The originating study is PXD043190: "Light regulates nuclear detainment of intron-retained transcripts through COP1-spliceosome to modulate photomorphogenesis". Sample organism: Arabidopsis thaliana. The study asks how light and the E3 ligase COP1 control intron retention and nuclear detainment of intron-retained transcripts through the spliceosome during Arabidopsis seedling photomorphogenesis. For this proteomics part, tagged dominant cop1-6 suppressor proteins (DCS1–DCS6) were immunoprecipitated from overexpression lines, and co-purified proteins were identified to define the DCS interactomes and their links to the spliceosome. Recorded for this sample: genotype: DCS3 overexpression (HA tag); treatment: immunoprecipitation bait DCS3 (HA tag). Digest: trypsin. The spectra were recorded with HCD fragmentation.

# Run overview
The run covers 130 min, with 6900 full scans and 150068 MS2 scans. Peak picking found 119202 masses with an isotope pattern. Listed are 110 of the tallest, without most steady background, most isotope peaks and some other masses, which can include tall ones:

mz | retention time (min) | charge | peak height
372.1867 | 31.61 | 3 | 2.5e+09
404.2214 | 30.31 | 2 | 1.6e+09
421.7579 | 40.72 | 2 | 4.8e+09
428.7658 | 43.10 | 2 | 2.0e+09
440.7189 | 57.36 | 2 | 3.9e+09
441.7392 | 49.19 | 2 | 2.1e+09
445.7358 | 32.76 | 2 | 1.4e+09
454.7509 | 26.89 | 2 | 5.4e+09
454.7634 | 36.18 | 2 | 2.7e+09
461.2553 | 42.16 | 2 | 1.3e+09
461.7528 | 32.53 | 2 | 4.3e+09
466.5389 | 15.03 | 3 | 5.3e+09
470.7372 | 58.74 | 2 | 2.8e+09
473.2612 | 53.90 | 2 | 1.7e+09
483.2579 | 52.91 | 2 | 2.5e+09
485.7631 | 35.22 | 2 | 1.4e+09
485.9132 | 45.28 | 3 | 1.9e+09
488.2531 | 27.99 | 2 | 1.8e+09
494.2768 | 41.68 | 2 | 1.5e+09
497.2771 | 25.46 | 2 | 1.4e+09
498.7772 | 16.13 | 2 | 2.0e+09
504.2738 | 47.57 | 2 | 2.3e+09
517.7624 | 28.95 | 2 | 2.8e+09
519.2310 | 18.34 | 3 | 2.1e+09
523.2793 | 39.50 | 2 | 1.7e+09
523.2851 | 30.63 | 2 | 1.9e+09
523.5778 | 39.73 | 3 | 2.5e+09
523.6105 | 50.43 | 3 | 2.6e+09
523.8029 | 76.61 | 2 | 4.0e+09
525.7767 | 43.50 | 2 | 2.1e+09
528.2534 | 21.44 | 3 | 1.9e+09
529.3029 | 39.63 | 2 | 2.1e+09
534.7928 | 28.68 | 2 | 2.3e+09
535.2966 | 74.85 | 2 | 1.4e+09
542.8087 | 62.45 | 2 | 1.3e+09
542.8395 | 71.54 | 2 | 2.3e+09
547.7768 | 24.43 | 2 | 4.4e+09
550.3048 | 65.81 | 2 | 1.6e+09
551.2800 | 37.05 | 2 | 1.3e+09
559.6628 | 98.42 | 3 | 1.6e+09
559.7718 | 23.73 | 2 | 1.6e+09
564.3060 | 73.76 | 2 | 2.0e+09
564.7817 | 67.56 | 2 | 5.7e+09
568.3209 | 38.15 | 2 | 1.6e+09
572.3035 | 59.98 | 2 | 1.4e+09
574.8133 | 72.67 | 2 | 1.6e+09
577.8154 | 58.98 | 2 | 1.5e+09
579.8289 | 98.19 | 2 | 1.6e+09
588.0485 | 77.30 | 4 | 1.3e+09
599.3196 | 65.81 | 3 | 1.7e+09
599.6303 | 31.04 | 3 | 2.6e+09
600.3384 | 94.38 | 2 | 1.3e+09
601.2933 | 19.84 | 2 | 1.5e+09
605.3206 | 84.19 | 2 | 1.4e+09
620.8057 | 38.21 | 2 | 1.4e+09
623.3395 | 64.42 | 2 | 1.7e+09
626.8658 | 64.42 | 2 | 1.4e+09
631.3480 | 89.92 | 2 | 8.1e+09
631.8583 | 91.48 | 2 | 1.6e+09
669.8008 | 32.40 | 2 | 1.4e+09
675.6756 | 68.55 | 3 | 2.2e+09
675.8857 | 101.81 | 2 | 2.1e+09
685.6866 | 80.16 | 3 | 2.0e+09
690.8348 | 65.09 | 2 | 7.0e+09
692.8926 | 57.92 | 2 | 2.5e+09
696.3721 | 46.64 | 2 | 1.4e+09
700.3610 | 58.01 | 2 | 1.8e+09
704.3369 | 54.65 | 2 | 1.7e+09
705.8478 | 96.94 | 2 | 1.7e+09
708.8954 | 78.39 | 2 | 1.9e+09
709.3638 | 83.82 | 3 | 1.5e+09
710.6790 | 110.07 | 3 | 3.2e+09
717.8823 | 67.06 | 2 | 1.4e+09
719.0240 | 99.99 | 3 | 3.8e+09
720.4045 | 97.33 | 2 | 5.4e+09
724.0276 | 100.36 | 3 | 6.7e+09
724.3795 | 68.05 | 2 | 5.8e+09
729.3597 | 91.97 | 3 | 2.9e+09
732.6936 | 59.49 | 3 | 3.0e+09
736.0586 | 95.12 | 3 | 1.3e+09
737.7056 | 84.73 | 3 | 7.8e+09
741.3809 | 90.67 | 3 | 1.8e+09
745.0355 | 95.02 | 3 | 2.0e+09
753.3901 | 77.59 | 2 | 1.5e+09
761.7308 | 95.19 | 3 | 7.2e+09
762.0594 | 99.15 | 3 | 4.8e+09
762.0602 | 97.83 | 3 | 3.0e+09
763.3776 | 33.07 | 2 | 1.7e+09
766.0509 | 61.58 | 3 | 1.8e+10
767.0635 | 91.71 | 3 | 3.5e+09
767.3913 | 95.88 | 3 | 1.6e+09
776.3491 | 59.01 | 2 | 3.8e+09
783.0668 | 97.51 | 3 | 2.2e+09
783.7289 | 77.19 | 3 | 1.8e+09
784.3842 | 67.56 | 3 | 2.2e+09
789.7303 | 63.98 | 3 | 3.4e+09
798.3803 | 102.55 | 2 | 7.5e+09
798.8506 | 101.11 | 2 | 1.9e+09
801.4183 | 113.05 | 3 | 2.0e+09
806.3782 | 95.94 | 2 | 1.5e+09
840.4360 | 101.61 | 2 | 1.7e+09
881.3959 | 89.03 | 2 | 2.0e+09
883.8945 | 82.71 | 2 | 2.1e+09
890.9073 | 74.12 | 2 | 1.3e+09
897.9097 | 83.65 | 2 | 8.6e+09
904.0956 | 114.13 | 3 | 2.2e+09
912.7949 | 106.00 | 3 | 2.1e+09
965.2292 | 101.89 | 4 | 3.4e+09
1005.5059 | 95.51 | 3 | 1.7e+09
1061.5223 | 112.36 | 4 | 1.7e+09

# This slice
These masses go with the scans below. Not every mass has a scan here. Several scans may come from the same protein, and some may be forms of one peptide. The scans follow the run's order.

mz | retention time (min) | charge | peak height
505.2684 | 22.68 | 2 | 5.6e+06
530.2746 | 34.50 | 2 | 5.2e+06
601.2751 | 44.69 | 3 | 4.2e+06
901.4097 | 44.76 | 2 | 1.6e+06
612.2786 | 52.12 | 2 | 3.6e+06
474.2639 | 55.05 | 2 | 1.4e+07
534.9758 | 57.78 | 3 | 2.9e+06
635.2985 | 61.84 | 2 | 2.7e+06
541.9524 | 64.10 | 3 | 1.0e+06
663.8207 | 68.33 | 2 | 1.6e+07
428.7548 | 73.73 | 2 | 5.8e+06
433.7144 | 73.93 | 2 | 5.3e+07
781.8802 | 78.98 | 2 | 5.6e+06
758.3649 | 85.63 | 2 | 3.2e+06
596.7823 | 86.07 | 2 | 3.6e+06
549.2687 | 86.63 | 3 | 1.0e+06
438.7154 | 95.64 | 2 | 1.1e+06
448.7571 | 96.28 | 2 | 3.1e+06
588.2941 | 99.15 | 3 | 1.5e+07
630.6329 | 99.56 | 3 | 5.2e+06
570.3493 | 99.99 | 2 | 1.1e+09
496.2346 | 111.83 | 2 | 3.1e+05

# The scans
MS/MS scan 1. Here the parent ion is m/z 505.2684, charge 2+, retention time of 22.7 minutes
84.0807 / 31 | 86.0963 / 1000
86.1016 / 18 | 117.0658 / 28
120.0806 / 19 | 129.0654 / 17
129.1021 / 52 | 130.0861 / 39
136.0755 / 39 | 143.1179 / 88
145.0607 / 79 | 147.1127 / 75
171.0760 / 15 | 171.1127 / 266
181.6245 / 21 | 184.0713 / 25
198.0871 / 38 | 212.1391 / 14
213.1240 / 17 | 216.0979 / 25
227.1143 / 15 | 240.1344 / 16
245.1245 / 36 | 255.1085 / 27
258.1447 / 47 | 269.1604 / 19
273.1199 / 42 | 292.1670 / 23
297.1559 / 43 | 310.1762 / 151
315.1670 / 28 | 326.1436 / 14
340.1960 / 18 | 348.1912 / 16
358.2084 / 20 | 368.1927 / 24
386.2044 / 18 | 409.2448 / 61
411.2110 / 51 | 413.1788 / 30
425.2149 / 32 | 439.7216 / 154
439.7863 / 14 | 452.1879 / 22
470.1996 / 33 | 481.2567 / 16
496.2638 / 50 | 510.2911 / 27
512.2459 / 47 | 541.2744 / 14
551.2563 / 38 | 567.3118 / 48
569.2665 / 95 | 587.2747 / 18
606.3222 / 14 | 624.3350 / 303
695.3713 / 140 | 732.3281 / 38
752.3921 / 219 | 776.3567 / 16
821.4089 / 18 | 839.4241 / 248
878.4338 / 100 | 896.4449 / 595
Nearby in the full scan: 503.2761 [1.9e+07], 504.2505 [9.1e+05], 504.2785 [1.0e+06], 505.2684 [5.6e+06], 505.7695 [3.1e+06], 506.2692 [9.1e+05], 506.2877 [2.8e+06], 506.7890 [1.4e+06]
Rank 1: IGSGAGGTVYK
Est. probability: 99%
Source protein: Mitogen-activated protein kinase kinase 4 (MKK4, O80397) (or a close relative)
Labelled peaks: y1 = 147.1127, y2 = 310.1762, y3 = 409.2448, y4 = 510.2911, y5 = 567.3118, y6 = 624.3350, y7 = 695.3713, y7++ = 348.1912, y8 = 752.3921, y9 = 839.4241, y10 = 896.4449, b2 = 171.1127, b3 = 258.1447, b4 = 315.1670, b5 = 386.2044, y1-H2O = 129.1021, y1-NH3 = 130.0861, y2-H2O = 292.1670, y6-H2O = 606.3222, y9-H2O = 821.4089, y9-H2O++ = 411.2110, y10-H2O = 878.4338, y10-H2O++ = 439.7216, b3-H2O = 240.1344, b4-H2O = 297.1559, b5-H2O = 368.1927, b6-H2O = 425.2149, a2 = 143.1179, a5 = 358.2084, p-H2O++ = 496.2638, internal GS-CO = 117.0658, internal GA = 129.0654, internal GS = 145.0607, internal SGA-H2O = 198.0871, internal SGA = 216.0979, internal GSGA = 273.1199, immonium K-NH3 = 84.0807, immonium L/I = 86.0963, immonium Y = 136.0755

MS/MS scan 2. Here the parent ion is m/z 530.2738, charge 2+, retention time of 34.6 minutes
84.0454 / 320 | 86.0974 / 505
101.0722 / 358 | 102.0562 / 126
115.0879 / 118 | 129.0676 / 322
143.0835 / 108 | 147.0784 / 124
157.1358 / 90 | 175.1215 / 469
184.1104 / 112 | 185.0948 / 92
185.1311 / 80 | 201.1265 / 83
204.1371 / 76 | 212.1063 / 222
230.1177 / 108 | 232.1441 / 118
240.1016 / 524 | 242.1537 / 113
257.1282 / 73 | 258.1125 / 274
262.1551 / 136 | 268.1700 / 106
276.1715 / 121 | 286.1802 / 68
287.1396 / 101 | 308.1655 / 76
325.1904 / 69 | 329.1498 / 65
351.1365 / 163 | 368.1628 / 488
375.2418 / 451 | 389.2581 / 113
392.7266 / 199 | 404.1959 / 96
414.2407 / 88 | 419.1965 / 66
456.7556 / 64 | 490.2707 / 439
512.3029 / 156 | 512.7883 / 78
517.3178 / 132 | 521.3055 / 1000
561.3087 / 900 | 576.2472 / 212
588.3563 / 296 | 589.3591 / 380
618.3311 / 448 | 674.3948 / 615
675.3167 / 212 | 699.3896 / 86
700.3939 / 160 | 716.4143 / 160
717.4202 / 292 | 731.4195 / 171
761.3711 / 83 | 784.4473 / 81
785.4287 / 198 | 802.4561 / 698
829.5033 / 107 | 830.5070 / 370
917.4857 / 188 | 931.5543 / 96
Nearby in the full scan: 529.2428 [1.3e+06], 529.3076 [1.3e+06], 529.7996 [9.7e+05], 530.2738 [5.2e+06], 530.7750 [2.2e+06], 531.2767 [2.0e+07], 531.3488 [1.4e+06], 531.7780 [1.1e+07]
Rank 1: EQQLADLSR
Est. probability: 99%
Source protein: Mitogen-activated protein kinase kinase 4 (MKK4, O80397)
Labelled peaks: y1 = 175.1215, y2 = 262.1551, y3 = 375.2418, y4 = 490.2707, y5 = 561.3087, y6 = 674.3948, y7 = 802.4561, b2 = 258.1125, y7-H2O = 784.4473, y7-NH3 = 785.4287, y7-H2O++ = 392.7266, y8-H2O++ = 456.7556, b2-H2O = 240.1016, b3-H2O = 368.1628, a1 = 102.0562, a2 = 230.1177, internal LA-CO = 157.1358, internal LA = 185.1311, internal LS = 201.1265, internal QL = 242.1537, internal QQ = 257.1282, immonium E-H2O = 84.0454, immonium L/I = 86.0974, immonium Q = 101.0722

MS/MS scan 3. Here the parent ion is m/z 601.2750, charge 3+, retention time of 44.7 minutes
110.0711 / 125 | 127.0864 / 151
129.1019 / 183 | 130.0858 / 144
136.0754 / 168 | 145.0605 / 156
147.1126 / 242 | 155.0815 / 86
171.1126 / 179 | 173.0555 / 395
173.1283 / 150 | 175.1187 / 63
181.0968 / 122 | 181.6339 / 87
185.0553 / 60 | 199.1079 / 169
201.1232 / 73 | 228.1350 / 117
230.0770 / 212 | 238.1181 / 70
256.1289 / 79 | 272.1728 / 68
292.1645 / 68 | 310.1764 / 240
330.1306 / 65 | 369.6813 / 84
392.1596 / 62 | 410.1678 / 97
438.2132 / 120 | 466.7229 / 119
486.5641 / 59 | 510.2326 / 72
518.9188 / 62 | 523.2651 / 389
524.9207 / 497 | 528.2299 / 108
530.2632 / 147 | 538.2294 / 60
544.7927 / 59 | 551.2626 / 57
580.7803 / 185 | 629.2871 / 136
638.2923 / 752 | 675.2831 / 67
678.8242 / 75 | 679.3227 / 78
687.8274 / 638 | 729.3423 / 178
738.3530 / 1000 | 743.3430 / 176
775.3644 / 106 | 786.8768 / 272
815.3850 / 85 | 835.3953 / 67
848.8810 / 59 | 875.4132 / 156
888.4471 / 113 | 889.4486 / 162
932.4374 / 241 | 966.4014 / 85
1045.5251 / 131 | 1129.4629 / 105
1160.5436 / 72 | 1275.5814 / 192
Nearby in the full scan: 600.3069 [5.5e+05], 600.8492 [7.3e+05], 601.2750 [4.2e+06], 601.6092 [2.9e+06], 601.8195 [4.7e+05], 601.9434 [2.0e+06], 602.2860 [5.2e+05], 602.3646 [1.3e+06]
Rank 1: DGGPTVDDLGHHAGYYK
Est. probability: 99%
Source protein: Serine carboxypeptidase-like 49 (SCPL49, P32826)
Labelled peaks: y1 = 147.1126, y2 = 310.1764, y4 = 530.2632, y6 = 738.3530, y6++ = 369.6813, y7 = 875.4132, y7++ = 438.2132, y8 = 932.4374, y8++ = 466.7229, y9 = 1045.5251, y9++ = 523.2651, y10 = 1160.5436, y10++ = 580.7803, y11 = 1275.5814, y11++ = 638.2923, y12++ = 687.8274, y14++ = 786.8768, y14+++ = 524.9207, y15++ = 815.3850, b2 = 173.0555, b3 = 230.0770, y1-H2O = 129.1019, y1-NH3 = 130.0858, y2-H2O = 292.1645, y11-H2O++ = 629.2871, y12-H2O++ = 678.8242, y12-NH3++ = 679.3227, y13-H2O++ = 729.3423, y16-NH3++ = 835.3953, b5-H2O = 410.1678, a2 = 145.0605, internal GP-CO = 127.0864, internal GP = 155.0815, internal LG = 171.1126, internal TV-CO = 173.1283, internal PT-H2O = 181.0968, internal PT = 199.1079, internal TV = 201.1232, internal GPT-H2O = 238.1181, internal GPT = 256.1289, internal VDD = 330.1306, internal PTVDD = 528.2299, immonium H = 110.0711, immonium Y = 136.0754

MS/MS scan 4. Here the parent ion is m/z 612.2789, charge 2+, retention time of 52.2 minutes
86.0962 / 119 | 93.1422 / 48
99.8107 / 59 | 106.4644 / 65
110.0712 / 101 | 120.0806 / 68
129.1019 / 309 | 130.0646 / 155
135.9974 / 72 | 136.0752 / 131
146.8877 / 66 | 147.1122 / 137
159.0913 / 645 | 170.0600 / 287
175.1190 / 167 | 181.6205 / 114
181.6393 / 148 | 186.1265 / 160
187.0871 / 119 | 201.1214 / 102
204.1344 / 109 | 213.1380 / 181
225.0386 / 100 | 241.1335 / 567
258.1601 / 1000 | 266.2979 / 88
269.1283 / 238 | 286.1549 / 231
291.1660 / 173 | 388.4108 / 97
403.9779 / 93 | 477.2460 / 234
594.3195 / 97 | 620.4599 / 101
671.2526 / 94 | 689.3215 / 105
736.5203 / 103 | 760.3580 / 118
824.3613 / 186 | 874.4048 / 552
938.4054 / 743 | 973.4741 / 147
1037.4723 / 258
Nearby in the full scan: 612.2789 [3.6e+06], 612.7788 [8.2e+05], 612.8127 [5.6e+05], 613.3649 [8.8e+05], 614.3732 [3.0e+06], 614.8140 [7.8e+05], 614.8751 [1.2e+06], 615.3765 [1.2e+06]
Rank 1: WVNAM[Oxidation]EWSGK
Est. probability: 99%
Source protein: Serine carboxypeptidase-like 49 (SCPL49, P32826)
Labelled peaks: y1 = 147.1122, y2 = 204.1344, y3 = 291.1660, y4 = 477.2460, y7 = 824.3613, y8 = 938.4054, y9 = 1037.4723, b2 = 286.1549, y1-H2O = 129.1019, y6-CH4SO = 689.3215, y7-CH4SO = 760.3580, y8-CH4SO = 874.4048, y9-CH4SO = 973.4741, a2 = 258.1601, immonium W = 159.0913

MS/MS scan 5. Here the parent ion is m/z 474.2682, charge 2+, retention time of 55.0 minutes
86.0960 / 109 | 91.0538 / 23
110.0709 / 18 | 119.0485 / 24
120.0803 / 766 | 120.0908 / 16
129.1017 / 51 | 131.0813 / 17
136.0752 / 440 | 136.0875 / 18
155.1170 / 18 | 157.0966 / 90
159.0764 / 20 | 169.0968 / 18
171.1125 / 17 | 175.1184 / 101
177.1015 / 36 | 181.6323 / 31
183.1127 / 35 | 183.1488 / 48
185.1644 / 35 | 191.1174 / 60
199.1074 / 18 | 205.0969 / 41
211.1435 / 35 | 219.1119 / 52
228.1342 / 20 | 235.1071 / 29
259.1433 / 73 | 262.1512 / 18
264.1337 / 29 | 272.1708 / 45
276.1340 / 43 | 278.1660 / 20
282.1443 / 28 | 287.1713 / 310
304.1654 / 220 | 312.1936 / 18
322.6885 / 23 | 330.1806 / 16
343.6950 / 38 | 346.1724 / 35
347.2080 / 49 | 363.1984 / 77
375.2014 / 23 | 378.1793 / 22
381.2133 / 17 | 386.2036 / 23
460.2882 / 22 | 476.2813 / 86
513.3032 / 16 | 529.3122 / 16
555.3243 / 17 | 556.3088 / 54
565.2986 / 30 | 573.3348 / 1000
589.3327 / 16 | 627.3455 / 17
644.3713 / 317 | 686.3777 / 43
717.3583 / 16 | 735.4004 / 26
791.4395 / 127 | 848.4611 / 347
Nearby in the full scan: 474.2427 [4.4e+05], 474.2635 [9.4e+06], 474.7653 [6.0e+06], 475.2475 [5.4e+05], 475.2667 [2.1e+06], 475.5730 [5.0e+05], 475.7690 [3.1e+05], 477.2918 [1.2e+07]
Rank 1: VGFAPLTSR
Est. probability: 99%
Source protein: Tubulin beta-5 chain (TUBB5, P29513) (or a close relative)
Labelled peaks: y1 = 175.1184, y2 = 262.1512, y3 = 363.1984, y4 = 476.2813, y5 = 573.3348, y5++ = 287.1713, y6 = 644.3713, y6++ = 322.6885, y7 = 791.4395, y8 = 848.4611, b2 = 157.0966, b3 = 304.1654, b4 = 375.2014, y3-NH3 = 346.1724, y5-H2O = 555.3243, y5-NH3 = 556.3088, y5-H2O++ = 278.1660, y6-NH3 = 627.3455, a2 = 129.1017, a4 = 347.2080, internal AP = 169.0968, internal GF-CO = 177.1015, internal PL-CO = 183.1488, internal FA-CO = 191.1174, internal GF = 205.0969, internal PL = 211.1435, internal FA = 219.1119, internal GFA = 276.1340, internal PLT = 312.1936, immonium L/I = 86.0960, immonium F = 120.0803

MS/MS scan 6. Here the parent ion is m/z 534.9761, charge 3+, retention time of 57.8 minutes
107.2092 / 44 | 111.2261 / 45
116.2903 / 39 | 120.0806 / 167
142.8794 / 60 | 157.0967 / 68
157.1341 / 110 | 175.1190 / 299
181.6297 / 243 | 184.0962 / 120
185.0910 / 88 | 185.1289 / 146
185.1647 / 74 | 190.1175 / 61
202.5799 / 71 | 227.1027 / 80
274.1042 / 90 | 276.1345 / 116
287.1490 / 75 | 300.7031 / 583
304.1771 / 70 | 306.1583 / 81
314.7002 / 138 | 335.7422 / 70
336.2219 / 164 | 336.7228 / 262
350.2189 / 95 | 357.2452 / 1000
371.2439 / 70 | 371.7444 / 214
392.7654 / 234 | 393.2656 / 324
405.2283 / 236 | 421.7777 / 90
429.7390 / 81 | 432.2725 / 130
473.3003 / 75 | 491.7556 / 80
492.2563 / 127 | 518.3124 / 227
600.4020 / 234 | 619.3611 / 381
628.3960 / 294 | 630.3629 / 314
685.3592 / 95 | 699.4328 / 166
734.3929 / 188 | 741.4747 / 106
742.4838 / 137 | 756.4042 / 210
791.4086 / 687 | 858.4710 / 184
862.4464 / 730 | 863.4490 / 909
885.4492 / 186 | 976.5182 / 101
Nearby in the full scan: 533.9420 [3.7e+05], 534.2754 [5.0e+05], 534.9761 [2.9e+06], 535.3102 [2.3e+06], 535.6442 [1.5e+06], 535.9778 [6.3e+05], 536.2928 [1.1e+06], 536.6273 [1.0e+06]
Rank 1: FRKPVIAGDTLVMR
Est. probability: 99%
Source protein: 3-hydroxyacyl-[acyl-carrier-protein] dehydratase (At5g10160, Q9LX13)
Labelled peaks: y1 = 175.1190, y2 = 306.1583, y3 = 405.2283, y4 = 518.3124, y5 = 619.3611, y6 = 734.3929, y7 = 791.4086, y8 = 862.4464, b2 = 304.1771, b3 = 432.2725, b5 = 628.3960, b5++ = 314.7002, b6 = 741.4747, b6++ = 371.2439, b2-NH3 = 287.1490, a5 = 600.4020, internal GDT = 274.1042, immonium F = 120.0806

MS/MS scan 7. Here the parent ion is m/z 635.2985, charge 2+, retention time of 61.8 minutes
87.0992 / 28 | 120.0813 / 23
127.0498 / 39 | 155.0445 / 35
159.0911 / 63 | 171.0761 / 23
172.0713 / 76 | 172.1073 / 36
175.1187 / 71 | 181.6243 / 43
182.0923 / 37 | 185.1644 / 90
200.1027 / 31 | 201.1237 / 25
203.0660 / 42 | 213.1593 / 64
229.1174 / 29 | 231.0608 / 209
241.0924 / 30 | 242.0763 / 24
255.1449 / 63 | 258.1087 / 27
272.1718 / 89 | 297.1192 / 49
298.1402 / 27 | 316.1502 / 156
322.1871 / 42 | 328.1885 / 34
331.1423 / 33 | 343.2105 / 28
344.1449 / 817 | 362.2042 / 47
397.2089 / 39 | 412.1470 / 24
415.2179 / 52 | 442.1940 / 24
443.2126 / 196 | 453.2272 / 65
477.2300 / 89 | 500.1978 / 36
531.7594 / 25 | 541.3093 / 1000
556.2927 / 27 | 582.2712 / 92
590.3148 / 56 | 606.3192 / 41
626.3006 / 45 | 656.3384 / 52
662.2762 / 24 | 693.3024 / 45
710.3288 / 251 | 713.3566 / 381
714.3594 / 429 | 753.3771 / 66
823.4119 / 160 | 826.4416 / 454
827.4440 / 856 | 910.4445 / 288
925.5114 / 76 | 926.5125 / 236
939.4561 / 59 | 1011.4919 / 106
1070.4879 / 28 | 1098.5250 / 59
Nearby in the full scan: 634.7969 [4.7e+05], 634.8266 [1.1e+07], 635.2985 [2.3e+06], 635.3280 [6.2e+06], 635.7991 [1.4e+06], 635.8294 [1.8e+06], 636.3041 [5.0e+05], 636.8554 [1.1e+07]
Rank 1: GNSTSIQEMFR
Est. probability: 99%
Source protein: Tubulin beta-5 chain (TUBB5, P29513) (or a close relative)
Labelled peaks: y1 = 175.1187, y2 = 322.1871, y3 = 453.2272, y4 = 582.2712, y5 = 710.3288, y6 = 823.4119, y7 = 910.4445, y8 = 1011.4919, y9 = 1098.5250, b2 = 172.0713, y5-NH3 = 693.3024, b2-NH3 = 155.0445, b3-H2O = 241.0924, b3-NH3 = 242.0763, immonium F = 120.0813

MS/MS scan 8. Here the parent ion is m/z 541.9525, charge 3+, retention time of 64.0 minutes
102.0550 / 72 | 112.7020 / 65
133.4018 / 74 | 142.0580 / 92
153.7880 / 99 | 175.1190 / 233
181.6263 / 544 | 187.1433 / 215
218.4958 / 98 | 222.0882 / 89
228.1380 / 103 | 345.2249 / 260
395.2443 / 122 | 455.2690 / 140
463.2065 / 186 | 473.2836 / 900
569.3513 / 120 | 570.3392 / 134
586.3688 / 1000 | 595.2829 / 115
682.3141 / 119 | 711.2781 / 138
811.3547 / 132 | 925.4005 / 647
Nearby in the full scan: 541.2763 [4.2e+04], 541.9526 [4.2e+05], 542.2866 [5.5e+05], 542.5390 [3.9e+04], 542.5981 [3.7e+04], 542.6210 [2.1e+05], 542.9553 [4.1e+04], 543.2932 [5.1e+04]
Rank 1: TLGHDASENILQAVR
Est. probability: 99%
Source protein: Apyrase 2 (APY2, Q9SPM5)
Labelled peaks: y1 = 175.1190, y3 = 345.2249, y4 = 473.2836, y5 = 586.3688, b6 = 595.2829, b7 = 682.3141, b8 = 811.3547, b9 = 925.4005, b9++ = 463.2065, y4-H2O = 455.2690, a2 = 187.1433, immonium E = 102.0550

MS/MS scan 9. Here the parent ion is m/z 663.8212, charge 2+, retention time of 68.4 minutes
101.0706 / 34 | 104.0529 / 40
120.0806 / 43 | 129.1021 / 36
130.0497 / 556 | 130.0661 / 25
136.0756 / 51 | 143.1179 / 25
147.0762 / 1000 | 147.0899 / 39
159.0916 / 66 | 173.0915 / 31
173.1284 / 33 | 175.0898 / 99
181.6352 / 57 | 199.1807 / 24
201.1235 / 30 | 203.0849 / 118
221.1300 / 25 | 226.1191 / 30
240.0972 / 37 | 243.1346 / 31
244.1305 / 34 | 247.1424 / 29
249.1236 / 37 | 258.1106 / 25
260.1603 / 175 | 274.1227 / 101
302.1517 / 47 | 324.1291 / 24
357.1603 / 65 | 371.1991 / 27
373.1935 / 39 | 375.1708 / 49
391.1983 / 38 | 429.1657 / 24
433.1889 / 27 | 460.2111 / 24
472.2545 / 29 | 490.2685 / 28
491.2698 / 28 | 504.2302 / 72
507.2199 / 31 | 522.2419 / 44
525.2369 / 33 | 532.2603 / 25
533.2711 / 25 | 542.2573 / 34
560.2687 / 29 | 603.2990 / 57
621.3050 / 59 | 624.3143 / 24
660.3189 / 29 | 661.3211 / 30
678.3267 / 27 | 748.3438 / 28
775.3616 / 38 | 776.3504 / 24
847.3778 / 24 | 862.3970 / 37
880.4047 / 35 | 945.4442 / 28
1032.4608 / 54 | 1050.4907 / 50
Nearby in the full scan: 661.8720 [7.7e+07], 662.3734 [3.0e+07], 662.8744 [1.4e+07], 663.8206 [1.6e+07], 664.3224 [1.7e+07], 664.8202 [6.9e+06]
Rank 1: MAATFVGNSTSIQ
Est. probability: 99%
Source protein: Tubulin beta-5 chain (TUBB5, P29513)
Labelled peaks: y1 = 147.0762, y2 = 260.1603, b2 = 203.0849, b3 = 274.1227, b4 = 375.1708, b5 = 522.2419, b6 = 621.3050, b7 = 678.3267, y1-NH3 = 130.0497, y2-NH3 = 243.1346, b4-H2O = 357.1603, b5-H2O = 504.2302, b6-H2O = 603.2990, b7-H2O = 660.3189, a2 = 175.0898, internal AT = 173.0915, internal SI-CO = 173.1284, internal SI = 201.1235, internal TF-CO = 221.1300, internal AAT-H2O = 226.1191, internal AAT = 244.1305, internal FV = 247.1424, internal TF = 249.1236, internal AATF = 391.1983, immonium Q = 101.0706, immonium M = 104.0529, immonium F = 120.0806

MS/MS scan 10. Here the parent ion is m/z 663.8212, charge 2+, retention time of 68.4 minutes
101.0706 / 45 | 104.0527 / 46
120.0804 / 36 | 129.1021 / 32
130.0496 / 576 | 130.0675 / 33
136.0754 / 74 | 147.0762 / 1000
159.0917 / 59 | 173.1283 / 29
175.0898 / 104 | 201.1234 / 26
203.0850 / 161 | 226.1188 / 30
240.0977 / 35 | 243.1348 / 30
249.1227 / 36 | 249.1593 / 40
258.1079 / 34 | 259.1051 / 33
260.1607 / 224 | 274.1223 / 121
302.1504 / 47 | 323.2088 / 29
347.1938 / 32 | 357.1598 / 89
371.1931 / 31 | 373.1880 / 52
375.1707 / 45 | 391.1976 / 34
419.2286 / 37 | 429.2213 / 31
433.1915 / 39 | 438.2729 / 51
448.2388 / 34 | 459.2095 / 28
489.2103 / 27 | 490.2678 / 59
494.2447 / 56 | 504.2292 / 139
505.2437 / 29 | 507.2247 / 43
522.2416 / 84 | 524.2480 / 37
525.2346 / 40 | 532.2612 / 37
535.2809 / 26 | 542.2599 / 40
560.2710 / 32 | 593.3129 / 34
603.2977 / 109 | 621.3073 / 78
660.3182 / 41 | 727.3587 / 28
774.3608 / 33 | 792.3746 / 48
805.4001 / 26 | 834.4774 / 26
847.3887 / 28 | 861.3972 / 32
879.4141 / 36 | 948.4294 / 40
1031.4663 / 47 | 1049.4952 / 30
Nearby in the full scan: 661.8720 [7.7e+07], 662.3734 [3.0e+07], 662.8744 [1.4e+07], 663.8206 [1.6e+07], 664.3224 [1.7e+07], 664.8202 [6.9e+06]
The same precursor as scan 9 and at about the same time. The peaks in common include scan 9's b2, b3, b4, b5, b6, y1 and y2.
Rank 1: MAATFVGNSTSIQ
Est. probability: 99%
Source protein: Tubulin beta-5 chain (TUBB5, P29513)
Labelled peaks: y1 = 147.0762, y2 = 260.1607, y3 = 347.1938, y4 = 448.2388, y5 = 535.2809, y8 = 805.4001, b2 = 203.0850, b3 = 274.1223, b4 = 375.1707, b5 = 522.2416, b6 = 621.3073, b8 = 792.3746, b9 = 879.4141, y1-NH3 = 130.0496, y2-NH3 = 243.1348, b4-H2O = 357.1598, b5-H2O = 504.2292, b6-H2O = 603.2977, b7-H2O = 660.3182, b8-H2O = 774.3608, b9-H2O = 861.3972, a2 = 175.0898, a5 = 494.2447, a6 = 593.3129, internal SI-CO = 173.1283, internal SI = 201.1234, internal TF = 249.1227, internal GNS = 259.1051, internal AATF = 391.1976, internal ATFV = 419.2286, immonium Q = 101.0706, immonium M = 104.0527, immonium F = 120.0804

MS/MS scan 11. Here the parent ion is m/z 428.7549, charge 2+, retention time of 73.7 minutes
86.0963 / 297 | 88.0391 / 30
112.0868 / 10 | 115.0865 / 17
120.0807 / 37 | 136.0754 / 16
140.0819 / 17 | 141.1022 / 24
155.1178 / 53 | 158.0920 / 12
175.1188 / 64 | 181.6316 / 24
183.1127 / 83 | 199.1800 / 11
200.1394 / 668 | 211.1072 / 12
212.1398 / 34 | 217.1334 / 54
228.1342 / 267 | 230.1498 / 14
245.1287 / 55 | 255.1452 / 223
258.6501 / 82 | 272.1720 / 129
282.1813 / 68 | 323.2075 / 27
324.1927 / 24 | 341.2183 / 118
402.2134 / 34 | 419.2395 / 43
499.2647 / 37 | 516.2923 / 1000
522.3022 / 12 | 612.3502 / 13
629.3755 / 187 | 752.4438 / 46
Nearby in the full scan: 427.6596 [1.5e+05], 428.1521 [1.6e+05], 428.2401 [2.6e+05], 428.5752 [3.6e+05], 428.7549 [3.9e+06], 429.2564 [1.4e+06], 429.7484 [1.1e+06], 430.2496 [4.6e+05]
Rank 1: NLIPFPR
Est. probability: 99%
Source protein: Tubulin beta-5 chain (TUBB5, P29513) (or a close relative)
Labelled peaks: y1 = 175.1188, y2 = 272.1720, y3 = 419.2395, y4 = 516.2923, y4++ = 258.6501, y5 = 629.3755, b2 = 228.1342, b3 = 341.2183, y1-NH3 = 158.0920, y2-NH3 = 255.1452, y3-NH3 = 402.2134, y4-NH3 = 499.2647, y5-NH3 = 612.3502, b2-NH3 = 211.1072, b3-H2O = 323.2075, b3-NH3 = 324.1927, a2 = 200.1394, internal PF-CO = 217.1334, internal PF = 245.1287, immonium L/I = 86.0963, immonium R-NH3 = 112.0868, immonium F = 120.0807

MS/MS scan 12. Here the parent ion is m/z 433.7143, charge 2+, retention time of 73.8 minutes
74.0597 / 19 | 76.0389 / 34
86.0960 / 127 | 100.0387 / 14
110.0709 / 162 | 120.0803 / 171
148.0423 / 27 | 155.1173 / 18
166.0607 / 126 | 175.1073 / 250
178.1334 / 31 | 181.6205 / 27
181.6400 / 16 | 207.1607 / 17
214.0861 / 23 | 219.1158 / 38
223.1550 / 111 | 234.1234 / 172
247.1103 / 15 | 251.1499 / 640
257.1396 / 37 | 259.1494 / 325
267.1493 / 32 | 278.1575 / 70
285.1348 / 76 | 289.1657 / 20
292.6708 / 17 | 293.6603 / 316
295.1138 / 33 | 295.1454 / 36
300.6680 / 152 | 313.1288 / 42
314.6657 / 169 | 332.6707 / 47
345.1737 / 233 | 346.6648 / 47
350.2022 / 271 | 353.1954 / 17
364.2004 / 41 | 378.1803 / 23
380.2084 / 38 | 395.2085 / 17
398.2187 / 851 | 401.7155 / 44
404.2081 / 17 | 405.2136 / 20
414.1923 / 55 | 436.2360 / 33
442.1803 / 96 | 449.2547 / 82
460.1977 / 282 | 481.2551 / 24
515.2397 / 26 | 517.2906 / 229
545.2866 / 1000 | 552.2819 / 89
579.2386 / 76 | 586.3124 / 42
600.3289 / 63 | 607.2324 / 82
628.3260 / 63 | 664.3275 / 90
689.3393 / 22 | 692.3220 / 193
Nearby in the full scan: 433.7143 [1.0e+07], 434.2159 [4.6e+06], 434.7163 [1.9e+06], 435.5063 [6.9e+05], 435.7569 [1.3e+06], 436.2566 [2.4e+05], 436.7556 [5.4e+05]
Rank 1: LHFFM[Oxidation]VG
Est. probability: 95%
Source protein: Tubulin beta-5 chain (TUBB5, P29513) (or a close relative)
Labelled peaks: y1 = 76.0389, y2 = 175.1073, b2 = 251.1499, b3 = 398.2187, b4 = 545.2866, b5 = 692.3220, b5++ = 346.6648, y4-CH4SO = 405.2136, y5-CH4SO = 552.2819, y6-CH4SO = 689.3393, b3-H2O = 380.2084, b5-CH4SO = 628.3260, a2 = 223.1550, a4 = 517.2906, a5 = 664.3275, p-CH4SO++ = 401.7155, internal M[Oxidation]V-CO = 219.1158, internal M[Oxidation]V = 247.1103, internal HF-CO = 257.1396, internal FF-CO = 267.1493, internal HF = 285.1348, internal FF = 295.1454, internal FFM[Oxidation] = 442.1803, internal HFFM[Oxidation] = 579.2386, immonium L/I = 86.0960, immonium H = 110.0709, immonium F = 120.0803

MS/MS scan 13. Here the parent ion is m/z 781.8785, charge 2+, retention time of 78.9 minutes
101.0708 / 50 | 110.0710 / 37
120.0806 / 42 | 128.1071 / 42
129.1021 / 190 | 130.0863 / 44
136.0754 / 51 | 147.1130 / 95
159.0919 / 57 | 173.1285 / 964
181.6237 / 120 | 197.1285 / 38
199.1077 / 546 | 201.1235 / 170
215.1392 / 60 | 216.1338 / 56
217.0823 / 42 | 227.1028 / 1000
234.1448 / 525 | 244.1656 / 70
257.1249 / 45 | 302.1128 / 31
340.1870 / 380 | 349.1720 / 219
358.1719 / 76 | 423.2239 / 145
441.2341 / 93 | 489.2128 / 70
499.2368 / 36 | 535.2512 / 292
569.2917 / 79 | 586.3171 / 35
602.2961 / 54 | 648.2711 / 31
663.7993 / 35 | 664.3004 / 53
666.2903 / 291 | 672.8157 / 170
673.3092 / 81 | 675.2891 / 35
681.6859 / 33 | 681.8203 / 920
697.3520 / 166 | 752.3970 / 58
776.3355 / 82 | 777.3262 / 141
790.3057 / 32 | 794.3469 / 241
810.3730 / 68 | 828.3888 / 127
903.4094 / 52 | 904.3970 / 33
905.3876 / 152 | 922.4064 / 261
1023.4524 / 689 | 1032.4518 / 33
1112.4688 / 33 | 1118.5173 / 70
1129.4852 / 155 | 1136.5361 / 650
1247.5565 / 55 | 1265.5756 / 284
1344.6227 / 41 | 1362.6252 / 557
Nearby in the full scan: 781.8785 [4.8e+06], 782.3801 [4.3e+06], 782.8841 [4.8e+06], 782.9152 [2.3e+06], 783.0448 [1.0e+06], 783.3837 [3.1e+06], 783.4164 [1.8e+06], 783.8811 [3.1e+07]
Rank 1: TVPELTQQMWDSK
Est. probability: 99%
Source protein: Tubulin beta-5 chain (TUBB5, P29513) (or a close relative)
Labelled peaks: y1 = 147.1130, y2 = 234.1448, y3 = 349.1720, y4 = 535.2512, y5 = 666.2903, y6 = 794.3469, y7 = 922.4064, y8 = 1023.4524, y9 = 1136.5361, y10 = 1265.5756, y11 = 1362.6252, y11++ = 681.8203, b2 = 201.1235, y1-H2O = 129.1021, y1-NH3 = 130.0863, y2-H2O = 216.1338, y5-H2O = 648.2711, y6-H2O = 776.3355, y6-NH3 = 777.3262, y7-H2O = 904.3970, y7-NH3 = 905.3876, y9-H2O = 1118.5173, y10-H2O = 1247.5565, y11-H2O = 1344.6227, y11-H2O++ = 672.8157, y11-NH3++ = 673.3092, a2 = 173.1285, internal VP = 197.1285, internal PE-CO = 199.1077, internal LT = 215.1392, internal PE = 227.1028, internal QQ = 257.1249, internal WD = 302.1128, internal PEL = 340.1870, internal TQQ = 358.1719, internal PELT = 441.2341, internal TQQM = 489.2128, internal PELTQ = 569.2917, internal PELTQQ = 697.3520, immonium Q = 101.0708, immonium W = 159.0919

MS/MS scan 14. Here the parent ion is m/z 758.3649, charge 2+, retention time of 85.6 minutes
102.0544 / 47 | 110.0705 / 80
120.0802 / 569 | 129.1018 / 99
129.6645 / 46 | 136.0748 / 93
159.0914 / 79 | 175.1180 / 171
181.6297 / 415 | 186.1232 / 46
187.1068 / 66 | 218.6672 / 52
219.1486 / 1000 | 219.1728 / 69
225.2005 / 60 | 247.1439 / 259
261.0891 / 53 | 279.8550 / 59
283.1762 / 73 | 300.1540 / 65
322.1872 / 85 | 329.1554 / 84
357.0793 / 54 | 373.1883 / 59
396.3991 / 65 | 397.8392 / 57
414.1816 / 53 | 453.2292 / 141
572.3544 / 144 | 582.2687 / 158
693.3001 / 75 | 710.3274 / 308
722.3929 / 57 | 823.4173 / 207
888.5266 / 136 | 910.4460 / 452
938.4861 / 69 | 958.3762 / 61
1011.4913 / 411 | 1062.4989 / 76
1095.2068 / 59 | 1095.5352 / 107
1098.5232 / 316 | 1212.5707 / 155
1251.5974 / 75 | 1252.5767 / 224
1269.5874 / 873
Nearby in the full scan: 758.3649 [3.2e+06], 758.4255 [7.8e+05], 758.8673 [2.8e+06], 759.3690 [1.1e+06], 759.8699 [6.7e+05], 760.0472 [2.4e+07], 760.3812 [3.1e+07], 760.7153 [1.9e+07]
Compared with scan 7, this peptide measures about 246.13 Da heavier. Shared peaks include that scan's y2, y3, y4, y5, y6, y7, y8 and y9.
Rank 1: FVGNSTSIQEMFR
Est. probability: 99%
Source protein: Tubulin beta-5 chain (TUBB5, P29513) (or a close relative)
Labelled peaks: y1 = 175.1180, y2 = 322.1872, y3 = 453.2292, y4 = 582.2687, y5 = 710.3274, y6 = 823.4173, y7 = 910.4460, y8 = 1011.4913, y9 = 1098.5232, y10 = 1212.5707, y11 = 1269.5874, b2 = 247.1439, y5-NH3 = 693.3001, a2 = 219.1486, internal EM = 261.0891, immonium E = 102.0544, immonium F = 120.0802

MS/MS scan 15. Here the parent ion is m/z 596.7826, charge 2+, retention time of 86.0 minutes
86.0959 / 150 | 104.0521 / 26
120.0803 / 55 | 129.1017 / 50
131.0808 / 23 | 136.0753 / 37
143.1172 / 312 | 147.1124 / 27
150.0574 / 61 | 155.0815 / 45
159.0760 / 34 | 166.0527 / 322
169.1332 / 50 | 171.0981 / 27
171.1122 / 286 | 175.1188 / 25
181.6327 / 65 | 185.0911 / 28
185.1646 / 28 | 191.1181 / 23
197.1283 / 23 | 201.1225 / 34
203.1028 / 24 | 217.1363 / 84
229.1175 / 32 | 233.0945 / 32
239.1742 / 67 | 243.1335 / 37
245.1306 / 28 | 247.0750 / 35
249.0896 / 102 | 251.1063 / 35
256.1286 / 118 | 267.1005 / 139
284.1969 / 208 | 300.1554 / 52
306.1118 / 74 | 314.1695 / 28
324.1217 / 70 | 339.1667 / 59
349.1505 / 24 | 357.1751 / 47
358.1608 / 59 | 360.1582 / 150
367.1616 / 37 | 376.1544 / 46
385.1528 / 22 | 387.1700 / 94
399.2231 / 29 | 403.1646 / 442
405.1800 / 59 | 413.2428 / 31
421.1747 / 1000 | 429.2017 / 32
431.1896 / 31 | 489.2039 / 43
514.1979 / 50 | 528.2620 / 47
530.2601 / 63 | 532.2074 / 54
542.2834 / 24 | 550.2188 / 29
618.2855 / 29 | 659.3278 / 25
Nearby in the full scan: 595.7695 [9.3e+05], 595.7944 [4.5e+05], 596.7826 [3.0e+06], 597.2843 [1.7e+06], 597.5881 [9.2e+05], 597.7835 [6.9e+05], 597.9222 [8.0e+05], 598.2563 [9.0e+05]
Rank 1: AVLMDLEPGTM[Oxidation]
Est. probability: 99%
Source protein: Tubulin beta-5 chain (TUBB5, P29513) (or a close relative)
Labelled peaks: y1 = 166.0527, y2 = 267.1005, y3 = 324.1217, y4 = 421.1747, y5 = 550.2188, b2 = 171.1122, b3 = 284.1969, b5 = 530.2601, y2-CH4SO = 203.1028, y2-H2O = 249.0896, y3-H2O = 306.1118, y4-CH4SO = 357.1751, y4-H2O = 403.1646, y5-H2O = 532.2074, a2 = 143.1172, internal GT-CO = 131.0808, internal PG = 155.0815, internal GT = 159.0760, internal DL-CO = 201.1225, internal LM-CO = 217.1363, internal DL = 229.1175, internal LE = 243.1335, internal LM = 245.1306, internal MD = 247.0750, internal PGT = 256.1286, internal DLE = 358.1608, internal LMD = 360.1582, internal MDLE = 489.2039, immonium L/I = 86.0959, immonium M = 104.0521

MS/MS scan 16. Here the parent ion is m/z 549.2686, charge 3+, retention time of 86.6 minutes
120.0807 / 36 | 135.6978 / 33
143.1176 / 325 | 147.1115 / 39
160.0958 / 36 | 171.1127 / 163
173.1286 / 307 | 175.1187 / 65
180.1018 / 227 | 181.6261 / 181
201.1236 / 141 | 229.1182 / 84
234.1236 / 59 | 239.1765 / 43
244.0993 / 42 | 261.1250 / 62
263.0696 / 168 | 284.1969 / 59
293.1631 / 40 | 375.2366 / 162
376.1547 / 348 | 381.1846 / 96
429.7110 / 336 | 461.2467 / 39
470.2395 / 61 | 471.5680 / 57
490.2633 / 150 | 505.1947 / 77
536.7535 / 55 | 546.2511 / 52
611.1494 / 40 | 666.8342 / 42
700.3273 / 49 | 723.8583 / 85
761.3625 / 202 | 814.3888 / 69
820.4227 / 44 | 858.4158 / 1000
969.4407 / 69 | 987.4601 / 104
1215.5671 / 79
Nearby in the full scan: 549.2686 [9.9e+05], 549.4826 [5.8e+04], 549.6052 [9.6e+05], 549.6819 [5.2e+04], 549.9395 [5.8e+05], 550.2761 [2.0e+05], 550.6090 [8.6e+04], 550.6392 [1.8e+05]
Rank 1: AVLM[Oxidation]DLEPGT[Dehydrated]MDSLR
Est. probability: 45%
Also possible: AVLM[Oxidation]DLEPGT[Dehydrated]MDSIR 45%
The sequence fits with Ile and with Leu.
Source protein: Tubulin beta-5 chain (TUBB5, P29513) (or a close relative)
Labelled peaks for the first candidate: y1 = 175.1187, y3 = 375.2366, y4 = 490.2633, y7 = 761.3625, y7++ = 381.1846, y8 = 858.4158, y8++ = 429.7110, y9 = 987.4601, y11 = 1215.5671, b2 = 171.1127, b3 = 284.1969, y9-H2O = 969.4407, a2 = 143.1176, internal SL-CO = 173.1286, internal SL = 201.1236, internal DL = 229.1182, internal LM[Oxidation] = 261.1250, internal M[Oxidation]D = 263.0696, internal LM[Oxidation]D = 376.1547, internal M[Oxidation]DLE = 505.1947

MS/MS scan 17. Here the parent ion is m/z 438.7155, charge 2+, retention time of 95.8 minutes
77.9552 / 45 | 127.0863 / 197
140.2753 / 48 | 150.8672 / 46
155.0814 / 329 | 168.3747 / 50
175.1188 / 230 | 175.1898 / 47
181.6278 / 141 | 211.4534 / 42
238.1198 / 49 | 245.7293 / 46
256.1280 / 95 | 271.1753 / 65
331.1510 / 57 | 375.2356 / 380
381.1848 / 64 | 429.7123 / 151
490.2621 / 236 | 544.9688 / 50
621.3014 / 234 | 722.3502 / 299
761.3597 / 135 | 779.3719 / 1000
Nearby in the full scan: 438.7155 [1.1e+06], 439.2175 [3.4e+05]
Rank 1: PGTMDSLR
Est. probability: 50%
Also possible: PGTMDSIR 50%
The sequence fits with Ile and with Leu.
Source protein: Tubulin beta-5 chain (TUBB5, P29513) (or a close relative)
Labelled peaks for the first candidate: y1 = 175.1188, y3 = 375.2356, y4 = 490.2621, y5 = 621.3014, y6 = 722.3502, y7 = 779.3719, b2 = 155.0814, b3 = 256.1280, y2-NH3 = 271.1753, y7-H2O = 761.3597, y7-H2O++ = 381.1848, b3-H2O = 238.1198, a2 = 127.0863, p-H2O++ = 429.7123

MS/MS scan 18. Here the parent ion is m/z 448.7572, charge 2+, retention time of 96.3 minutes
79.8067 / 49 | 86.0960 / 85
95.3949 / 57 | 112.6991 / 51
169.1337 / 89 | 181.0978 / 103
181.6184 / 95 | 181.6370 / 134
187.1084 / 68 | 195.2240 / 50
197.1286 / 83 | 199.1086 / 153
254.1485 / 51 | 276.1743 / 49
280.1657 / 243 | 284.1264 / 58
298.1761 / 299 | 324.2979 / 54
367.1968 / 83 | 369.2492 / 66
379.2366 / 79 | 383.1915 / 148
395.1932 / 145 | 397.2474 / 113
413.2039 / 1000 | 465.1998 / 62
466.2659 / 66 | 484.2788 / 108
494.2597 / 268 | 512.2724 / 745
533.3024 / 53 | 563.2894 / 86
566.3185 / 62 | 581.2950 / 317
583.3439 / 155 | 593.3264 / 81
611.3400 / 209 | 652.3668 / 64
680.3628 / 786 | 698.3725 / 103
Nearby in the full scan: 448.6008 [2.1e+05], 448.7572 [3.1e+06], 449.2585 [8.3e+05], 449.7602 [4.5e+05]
Rank 1: none found

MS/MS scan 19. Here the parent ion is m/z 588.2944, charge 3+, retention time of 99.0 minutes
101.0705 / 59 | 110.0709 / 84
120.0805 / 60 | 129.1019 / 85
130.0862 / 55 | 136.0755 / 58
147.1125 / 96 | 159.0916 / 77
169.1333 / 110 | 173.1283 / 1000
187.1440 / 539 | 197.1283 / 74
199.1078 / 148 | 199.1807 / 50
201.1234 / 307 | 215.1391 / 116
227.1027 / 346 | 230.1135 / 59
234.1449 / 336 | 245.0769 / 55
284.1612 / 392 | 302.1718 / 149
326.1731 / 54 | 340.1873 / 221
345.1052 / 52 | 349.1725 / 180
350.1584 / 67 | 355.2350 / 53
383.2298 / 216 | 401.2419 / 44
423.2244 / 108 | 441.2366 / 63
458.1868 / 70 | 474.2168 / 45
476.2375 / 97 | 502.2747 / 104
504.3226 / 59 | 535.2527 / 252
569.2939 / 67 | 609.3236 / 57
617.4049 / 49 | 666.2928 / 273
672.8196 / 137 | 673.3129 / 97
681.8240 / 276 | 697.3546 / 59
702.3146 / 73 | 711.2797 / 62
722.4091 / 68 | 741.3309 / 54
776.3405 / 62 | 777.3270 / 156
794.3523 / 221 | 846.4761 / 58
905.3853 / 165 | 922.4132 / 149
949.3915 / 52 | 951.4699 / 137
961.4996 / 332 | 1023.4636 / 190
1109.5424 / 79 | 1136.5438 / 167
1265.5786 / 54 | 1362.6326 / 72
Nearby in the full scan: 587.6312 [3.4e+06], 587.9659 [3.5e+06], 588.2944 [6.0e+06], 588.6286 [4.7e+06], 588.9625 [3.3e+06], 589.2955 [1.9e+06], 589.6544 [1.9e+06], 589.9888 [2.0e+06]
Compared with scan 13, the neutral mass is about 200.12 Da heavier. The peaks in common include scan 13's y5, y6, y7, y8, y9, y10, y11 and y11++. Shifted by that mass: that scan's b2 to 401.2419 (b4 here).
Rank 1: SLTVPELTQQMWDSK
Est. probability: 99%
Source protein: Tubulin beta-5 chain (TUBB5, P29513) (or a close relative)
Labelled peaks: y1 = 147.1125, y2 = 234.1449, y3 = 349.1725, y4 = 535.2527, y5 = 666.2928, y6 = 794.3523, y7 = 922.4132, y8 = 1023.4636, y9 = 1136.5438, y10 = 1265.5786, y11 = 1362.6326, y11++ = 681.8240, b2 = 201.1234, b3 = 302.1718, b4 = 401.2419, y1-H2O = 129.1019, y1-NH3 = 130.0862, y6-H2O = 776.3405, y6-NH3 = 777.3270, y7-NH3 = 905.3853, y11-H2O++ = 672.8196, y11-NH3++ = 673.3129, b3-H2O = 284.1612, b4-H2O = 383.2298, b6-H2O = 609.3236, b7-H2O = 722.4091, a2 = 173.1283, internal VP-CO = 169.1333, internal LT-CO = 187.1440, internal VP = 197.1283, internal PE-CO = 199.1078, internal LT = 215.1391, internal PE = 227.1027, internal TQ = 230.1135, internal VPE = 326.1731, internal PEL = 340.1873, internal PELT = 441.2366, internal PELTQ = 569.2939, internal PELTQQ = 697.3546, immonium Q = 101.0705, immonium W = 159.0916

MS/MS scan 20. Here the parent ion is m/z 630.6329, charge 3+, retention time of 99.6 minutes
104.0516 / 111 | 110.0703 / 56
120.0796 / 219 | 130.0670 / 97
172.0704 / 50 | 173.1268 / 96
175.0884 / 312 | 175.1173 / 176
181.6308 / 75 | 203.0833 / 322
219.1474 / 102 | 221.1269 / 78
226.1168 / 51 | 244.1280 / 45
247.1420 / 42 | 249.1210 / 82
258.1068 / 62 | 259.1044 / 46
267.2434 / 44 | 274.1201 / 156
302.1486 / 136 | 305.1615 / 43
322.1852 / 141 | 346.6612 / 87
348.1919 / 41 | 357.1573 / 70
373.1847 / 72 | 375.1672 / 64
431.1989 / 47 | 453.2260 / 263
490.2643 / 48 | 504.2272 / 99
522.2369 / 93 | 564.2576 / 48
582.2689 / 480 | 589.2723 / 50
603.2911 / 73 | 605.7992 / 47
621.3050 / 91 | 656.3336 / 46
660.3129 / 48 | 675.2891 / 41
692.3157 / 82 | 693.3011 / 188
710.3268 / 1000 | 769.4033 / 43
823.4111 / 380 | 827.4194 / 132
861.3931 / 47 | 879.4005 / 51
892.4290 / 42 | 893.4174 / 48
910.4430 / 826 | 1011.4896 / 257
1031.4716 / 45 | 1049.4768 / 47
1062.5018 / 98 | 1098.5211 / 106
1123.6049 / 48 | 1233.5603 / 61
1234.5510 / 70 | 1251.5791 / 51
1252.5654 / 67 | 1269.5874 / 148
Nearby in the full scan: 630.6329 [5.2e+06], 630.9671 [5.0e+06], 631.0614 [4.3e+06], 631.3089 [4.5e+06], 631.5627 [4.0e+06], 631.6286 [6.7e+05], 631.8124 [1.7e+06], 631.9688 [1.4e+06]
Against scan 14, the neutral mass is about 374.16 Da heavier. Recurring here: scan 14's y3, y4, y5, y6, y7, y8, y9 and y11. Moved by the same mass: that scan's b2 to 621.3050 (b6 here).
Rank 1: MAATFVGNSTSIQEMFR
Est. probability: 99%
Source protein: Tubulin beta-5 chain (TUBB5, P29513)
Labelled peaks: y1 = 175.1173, y2 = 322.1852, y3 = 453.2260, y4 = 582.2689, y5 = 710.3268, y6 = 823.4111, y7 = 910.4430, y8 = 1011.4896, y9 = 1098.5211, y11 = 1269.5874, b2 = 203.0833, b3 = 274.1201, b4 = 375.1672, b5 = 522.2369, b6 = 621.3050, b9 = 879.4005, y2-NH3 = 305.1615, y4-H2O = 564.2576, y5-H2O = 692.3157, y5-NH3 = 693.3011, y5-H2O++ = 346.6612, y7-H2O = 892.4290, y7-NH3 = 893.4174, y11-H2O = 1251.5791, y11-NH3 = 1252.5654, b4-H2O = 357.1573, b5-H2O = 504.2272, b6-H2O = 603.2911, b7-H2O = 660.3129, b9-H2O = 861.3931, b11-H2O = 1049.4768, a2 = 175.0884, internal GN = 172.0704, internal FV-CO = 219.1474, internal TF-CO = 221.1269, internal AAT-H2O = 226.1168, internal AAT = 244.1280, internal FV = 247.1420, internal TF = 249.1210, internal QE = 258.1068, internal GNS = 259.1044, internal TFV = 348.1919, immonium M = 104.0516, immonium F = 120.0796

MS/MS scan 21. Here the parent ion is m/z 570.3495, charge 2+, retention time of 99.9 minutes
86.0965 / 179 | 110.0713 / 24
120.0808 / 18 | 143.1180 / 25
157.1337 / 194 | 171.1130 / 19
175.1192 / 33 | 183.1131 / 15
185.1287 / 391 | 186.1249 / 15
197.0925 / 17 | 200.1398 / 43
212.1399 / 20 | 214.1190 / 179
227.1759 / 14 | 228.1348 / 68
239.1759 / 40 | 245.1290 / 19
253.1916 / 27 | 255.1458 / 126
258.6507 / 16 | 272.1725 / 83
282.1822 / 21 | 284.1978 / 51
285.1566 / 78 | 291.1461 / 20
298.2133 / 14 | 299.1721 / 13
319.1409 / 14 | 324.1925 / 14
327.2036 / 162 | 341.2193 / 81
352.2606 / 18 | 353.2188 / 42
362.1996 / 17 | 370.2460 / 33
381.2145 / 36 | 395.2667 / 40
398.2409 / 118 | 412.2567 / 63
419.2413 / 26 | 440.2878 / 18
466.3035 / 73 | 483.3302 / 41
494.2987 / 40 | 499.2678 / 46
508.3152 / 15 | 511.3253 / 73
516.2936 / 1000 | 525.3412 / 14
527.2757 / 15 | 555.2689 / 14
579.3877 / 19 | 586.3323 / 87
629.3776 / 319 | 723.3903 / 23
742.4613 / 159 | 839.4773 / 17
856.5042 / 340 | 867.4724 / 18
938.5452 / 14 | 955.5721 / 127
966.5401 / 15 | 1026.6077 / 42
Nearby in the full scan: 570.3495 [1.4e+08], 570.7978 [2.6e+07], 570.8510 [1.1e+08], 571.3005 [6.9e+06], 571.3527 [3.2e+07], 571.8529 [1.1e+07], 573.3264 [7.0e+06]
Relative to scan 11, this peptide measures about 283.19 Da heavier. Shared peaks include scan 11's y1, y2, y3, y4 and y5. Moved by the same mass: that scan's b2 to 511.3253 (b5 here).
Rank 1: LAVNLIPFPR
Est. probability: 99%
Source protein: Tubulin beta-5 chain (TUBB5, P29513) (or a close relative)
Labelled peaks: y1 = 175.1192, y2 = 272.1725, y3 = 419.2413, y4 = 516.2936, y5 = 629.3776, y6 = 742.4613, y7 = 856.5042, y8 = 955.5721, y9 = 1026.6077, b2 = 185.1287, b3 = 284.1978, b4 = 398.2409, b5 = 511.3253, y2-NH3 = 255.1458, y4-NH3 = 499.2678, y7-NH3 = 839.4773, y8-NH3 = 938.5452, b4-NH3 = 381.2145, b5-NH3 = 494.2987, a2 = 157.1337, a4 = 370.2460, a5 = 483.3302, internal AV-CO = 143.1180, internal AV = 171.1130, internal VN-CO = 186.1249, internal NL-CO = 200.1398, internal VN = 214.1190, internal LI = 227.1759, internal NL = 228.1348, internal PF = 245.1290, internal AVN = 285.1566, internal VNL = 327.2036, internal NLI = 341.2193, internal VNLI = 440.2878, immonium L/I = 86.0965, immonium F = 120.0808

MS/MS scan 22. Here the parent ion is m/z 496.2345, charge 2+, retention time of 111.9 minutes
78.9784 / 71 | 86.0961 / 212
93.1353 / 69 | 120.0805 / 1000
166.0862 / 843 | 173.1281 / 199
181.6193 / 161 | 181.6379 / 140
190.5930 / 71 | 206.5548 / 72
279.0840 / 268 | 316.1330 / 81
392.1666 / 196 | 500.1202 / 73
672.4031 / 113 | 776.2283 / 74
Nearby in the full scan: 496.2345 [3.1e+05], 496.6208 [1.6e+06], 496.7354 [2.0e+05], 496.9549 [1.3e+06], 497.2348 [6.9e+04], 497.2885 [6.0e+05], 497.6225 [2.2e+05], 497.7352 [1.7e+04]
Rank 1: M[Oxidation]MLTFSVF
Est. probability: 25%
Also possible: MM[Oxidation]LTFSVF 25%
The site of the modification is ambiguous.
Source protein: Tubulin beta-5 chain (TUBB5, P29513) (or a close relative), if the peptide is right
Labelled peaks for the first candidate: y1 = 166.0862, b2 = 279.0840, b3 = 392.1666, immonium L/I = 86.0961, immonium F = 120.0805

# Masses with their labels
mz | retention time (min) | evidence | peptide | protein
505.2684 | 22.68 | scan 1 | IGSGAGGTVYK | MKK4 (or a close relative)
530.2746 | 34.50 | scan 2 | EQQLADLSR | MKK4
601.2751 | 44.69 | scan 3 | DGGPTVDDLGHHAGYYK | SCPL49
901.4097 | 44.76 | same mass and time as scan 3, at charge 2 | DGGPTVDDLGHHAGYYK | SCPL49
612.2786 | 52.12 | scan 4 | WVNAM[Oxidation]EWSGK | SCPL49
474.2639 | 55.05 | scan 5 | VGFAPLTSR | TUBB5 (or a close relative)
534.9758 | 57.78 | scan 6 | FRKPVIAGDTLVMR | 3-hydroxyacyl-[acyl-carrier-protein] dehydratase (Q9LX13)
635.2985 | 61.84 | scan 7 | GNSTSIQEMFR | TUBB5 (or a close relative)
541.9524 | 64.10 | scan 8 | TLGHDASENILQAVR | APY2
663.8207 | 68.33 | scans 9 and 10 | MAATFVGNSTSIQ | TUBB5
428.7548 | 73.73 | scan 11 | NLIPFPR | TUBB5 (or a close relative)
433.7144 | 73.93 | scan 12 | LHFFM[Oxidation]VG | TUBB5 (or a close relative)
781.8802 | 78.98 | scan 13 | TVPELTQQMWDSK | TUBB5 (or a close relative)
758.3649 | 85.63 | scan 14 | FVGNSTSIQEMFR | TUBB5 (or a close relative)
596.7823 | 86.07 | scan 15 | AVLMDLEPGTM[Oxidation] | TUBB5 (or a close relative)
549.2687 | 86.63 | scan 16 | AVLM[Oxidation]DLEPGT[Dehydrated]MDSLR (I or L uncertain) | TUBB5 (or a close relative)
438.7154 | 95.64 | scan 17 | PGTMDSLR (I or L uncertain) | TUBB5 (or a close relative)
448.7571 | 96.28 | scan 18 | unknown | -
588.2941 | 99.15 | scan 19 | SLTVPELTQQMWDSK | TUBB5 (or a close relative)
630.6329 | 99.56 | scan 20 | MAATFVGNSTSIQEMFR | TUBB5
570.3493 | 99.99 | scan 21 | LAVNLIPFPR | TUBB5 (or a close relative)
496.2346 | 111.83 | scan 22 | M[Oxidation]MLTFSVF (only a guess) | TUBB5 (or a close relative), if the peptide is right

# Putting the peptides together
- Scans 1 and 2: 2 peptides of Mitogen-activated protein kinase kinase 4 (MKK4, O80397). These scans cover residues 85-95 and 170-178 of its 366 residues. 1 of the peptides could also come from a close relative.
- Scans 3 and 4: 2 peptides of Serine carboxypeptidase-like 49 (SCPL49, P32826). These scans cover residues 89-105 and 428-437 of its 516 residues.
- Scans 5, 7, 9, 10, 11, 12, 13, 14, 15, 16, 17, 19, 20 and 21: 13 peptides of Tubulin beta-5 chain (TUBB5, P29513). These scans cover residues 64-78, 254-277, 284-298 and 364-380 of its 449 residues. 11 of the peptides could also come from a close relative. Scan 22 may belong here too.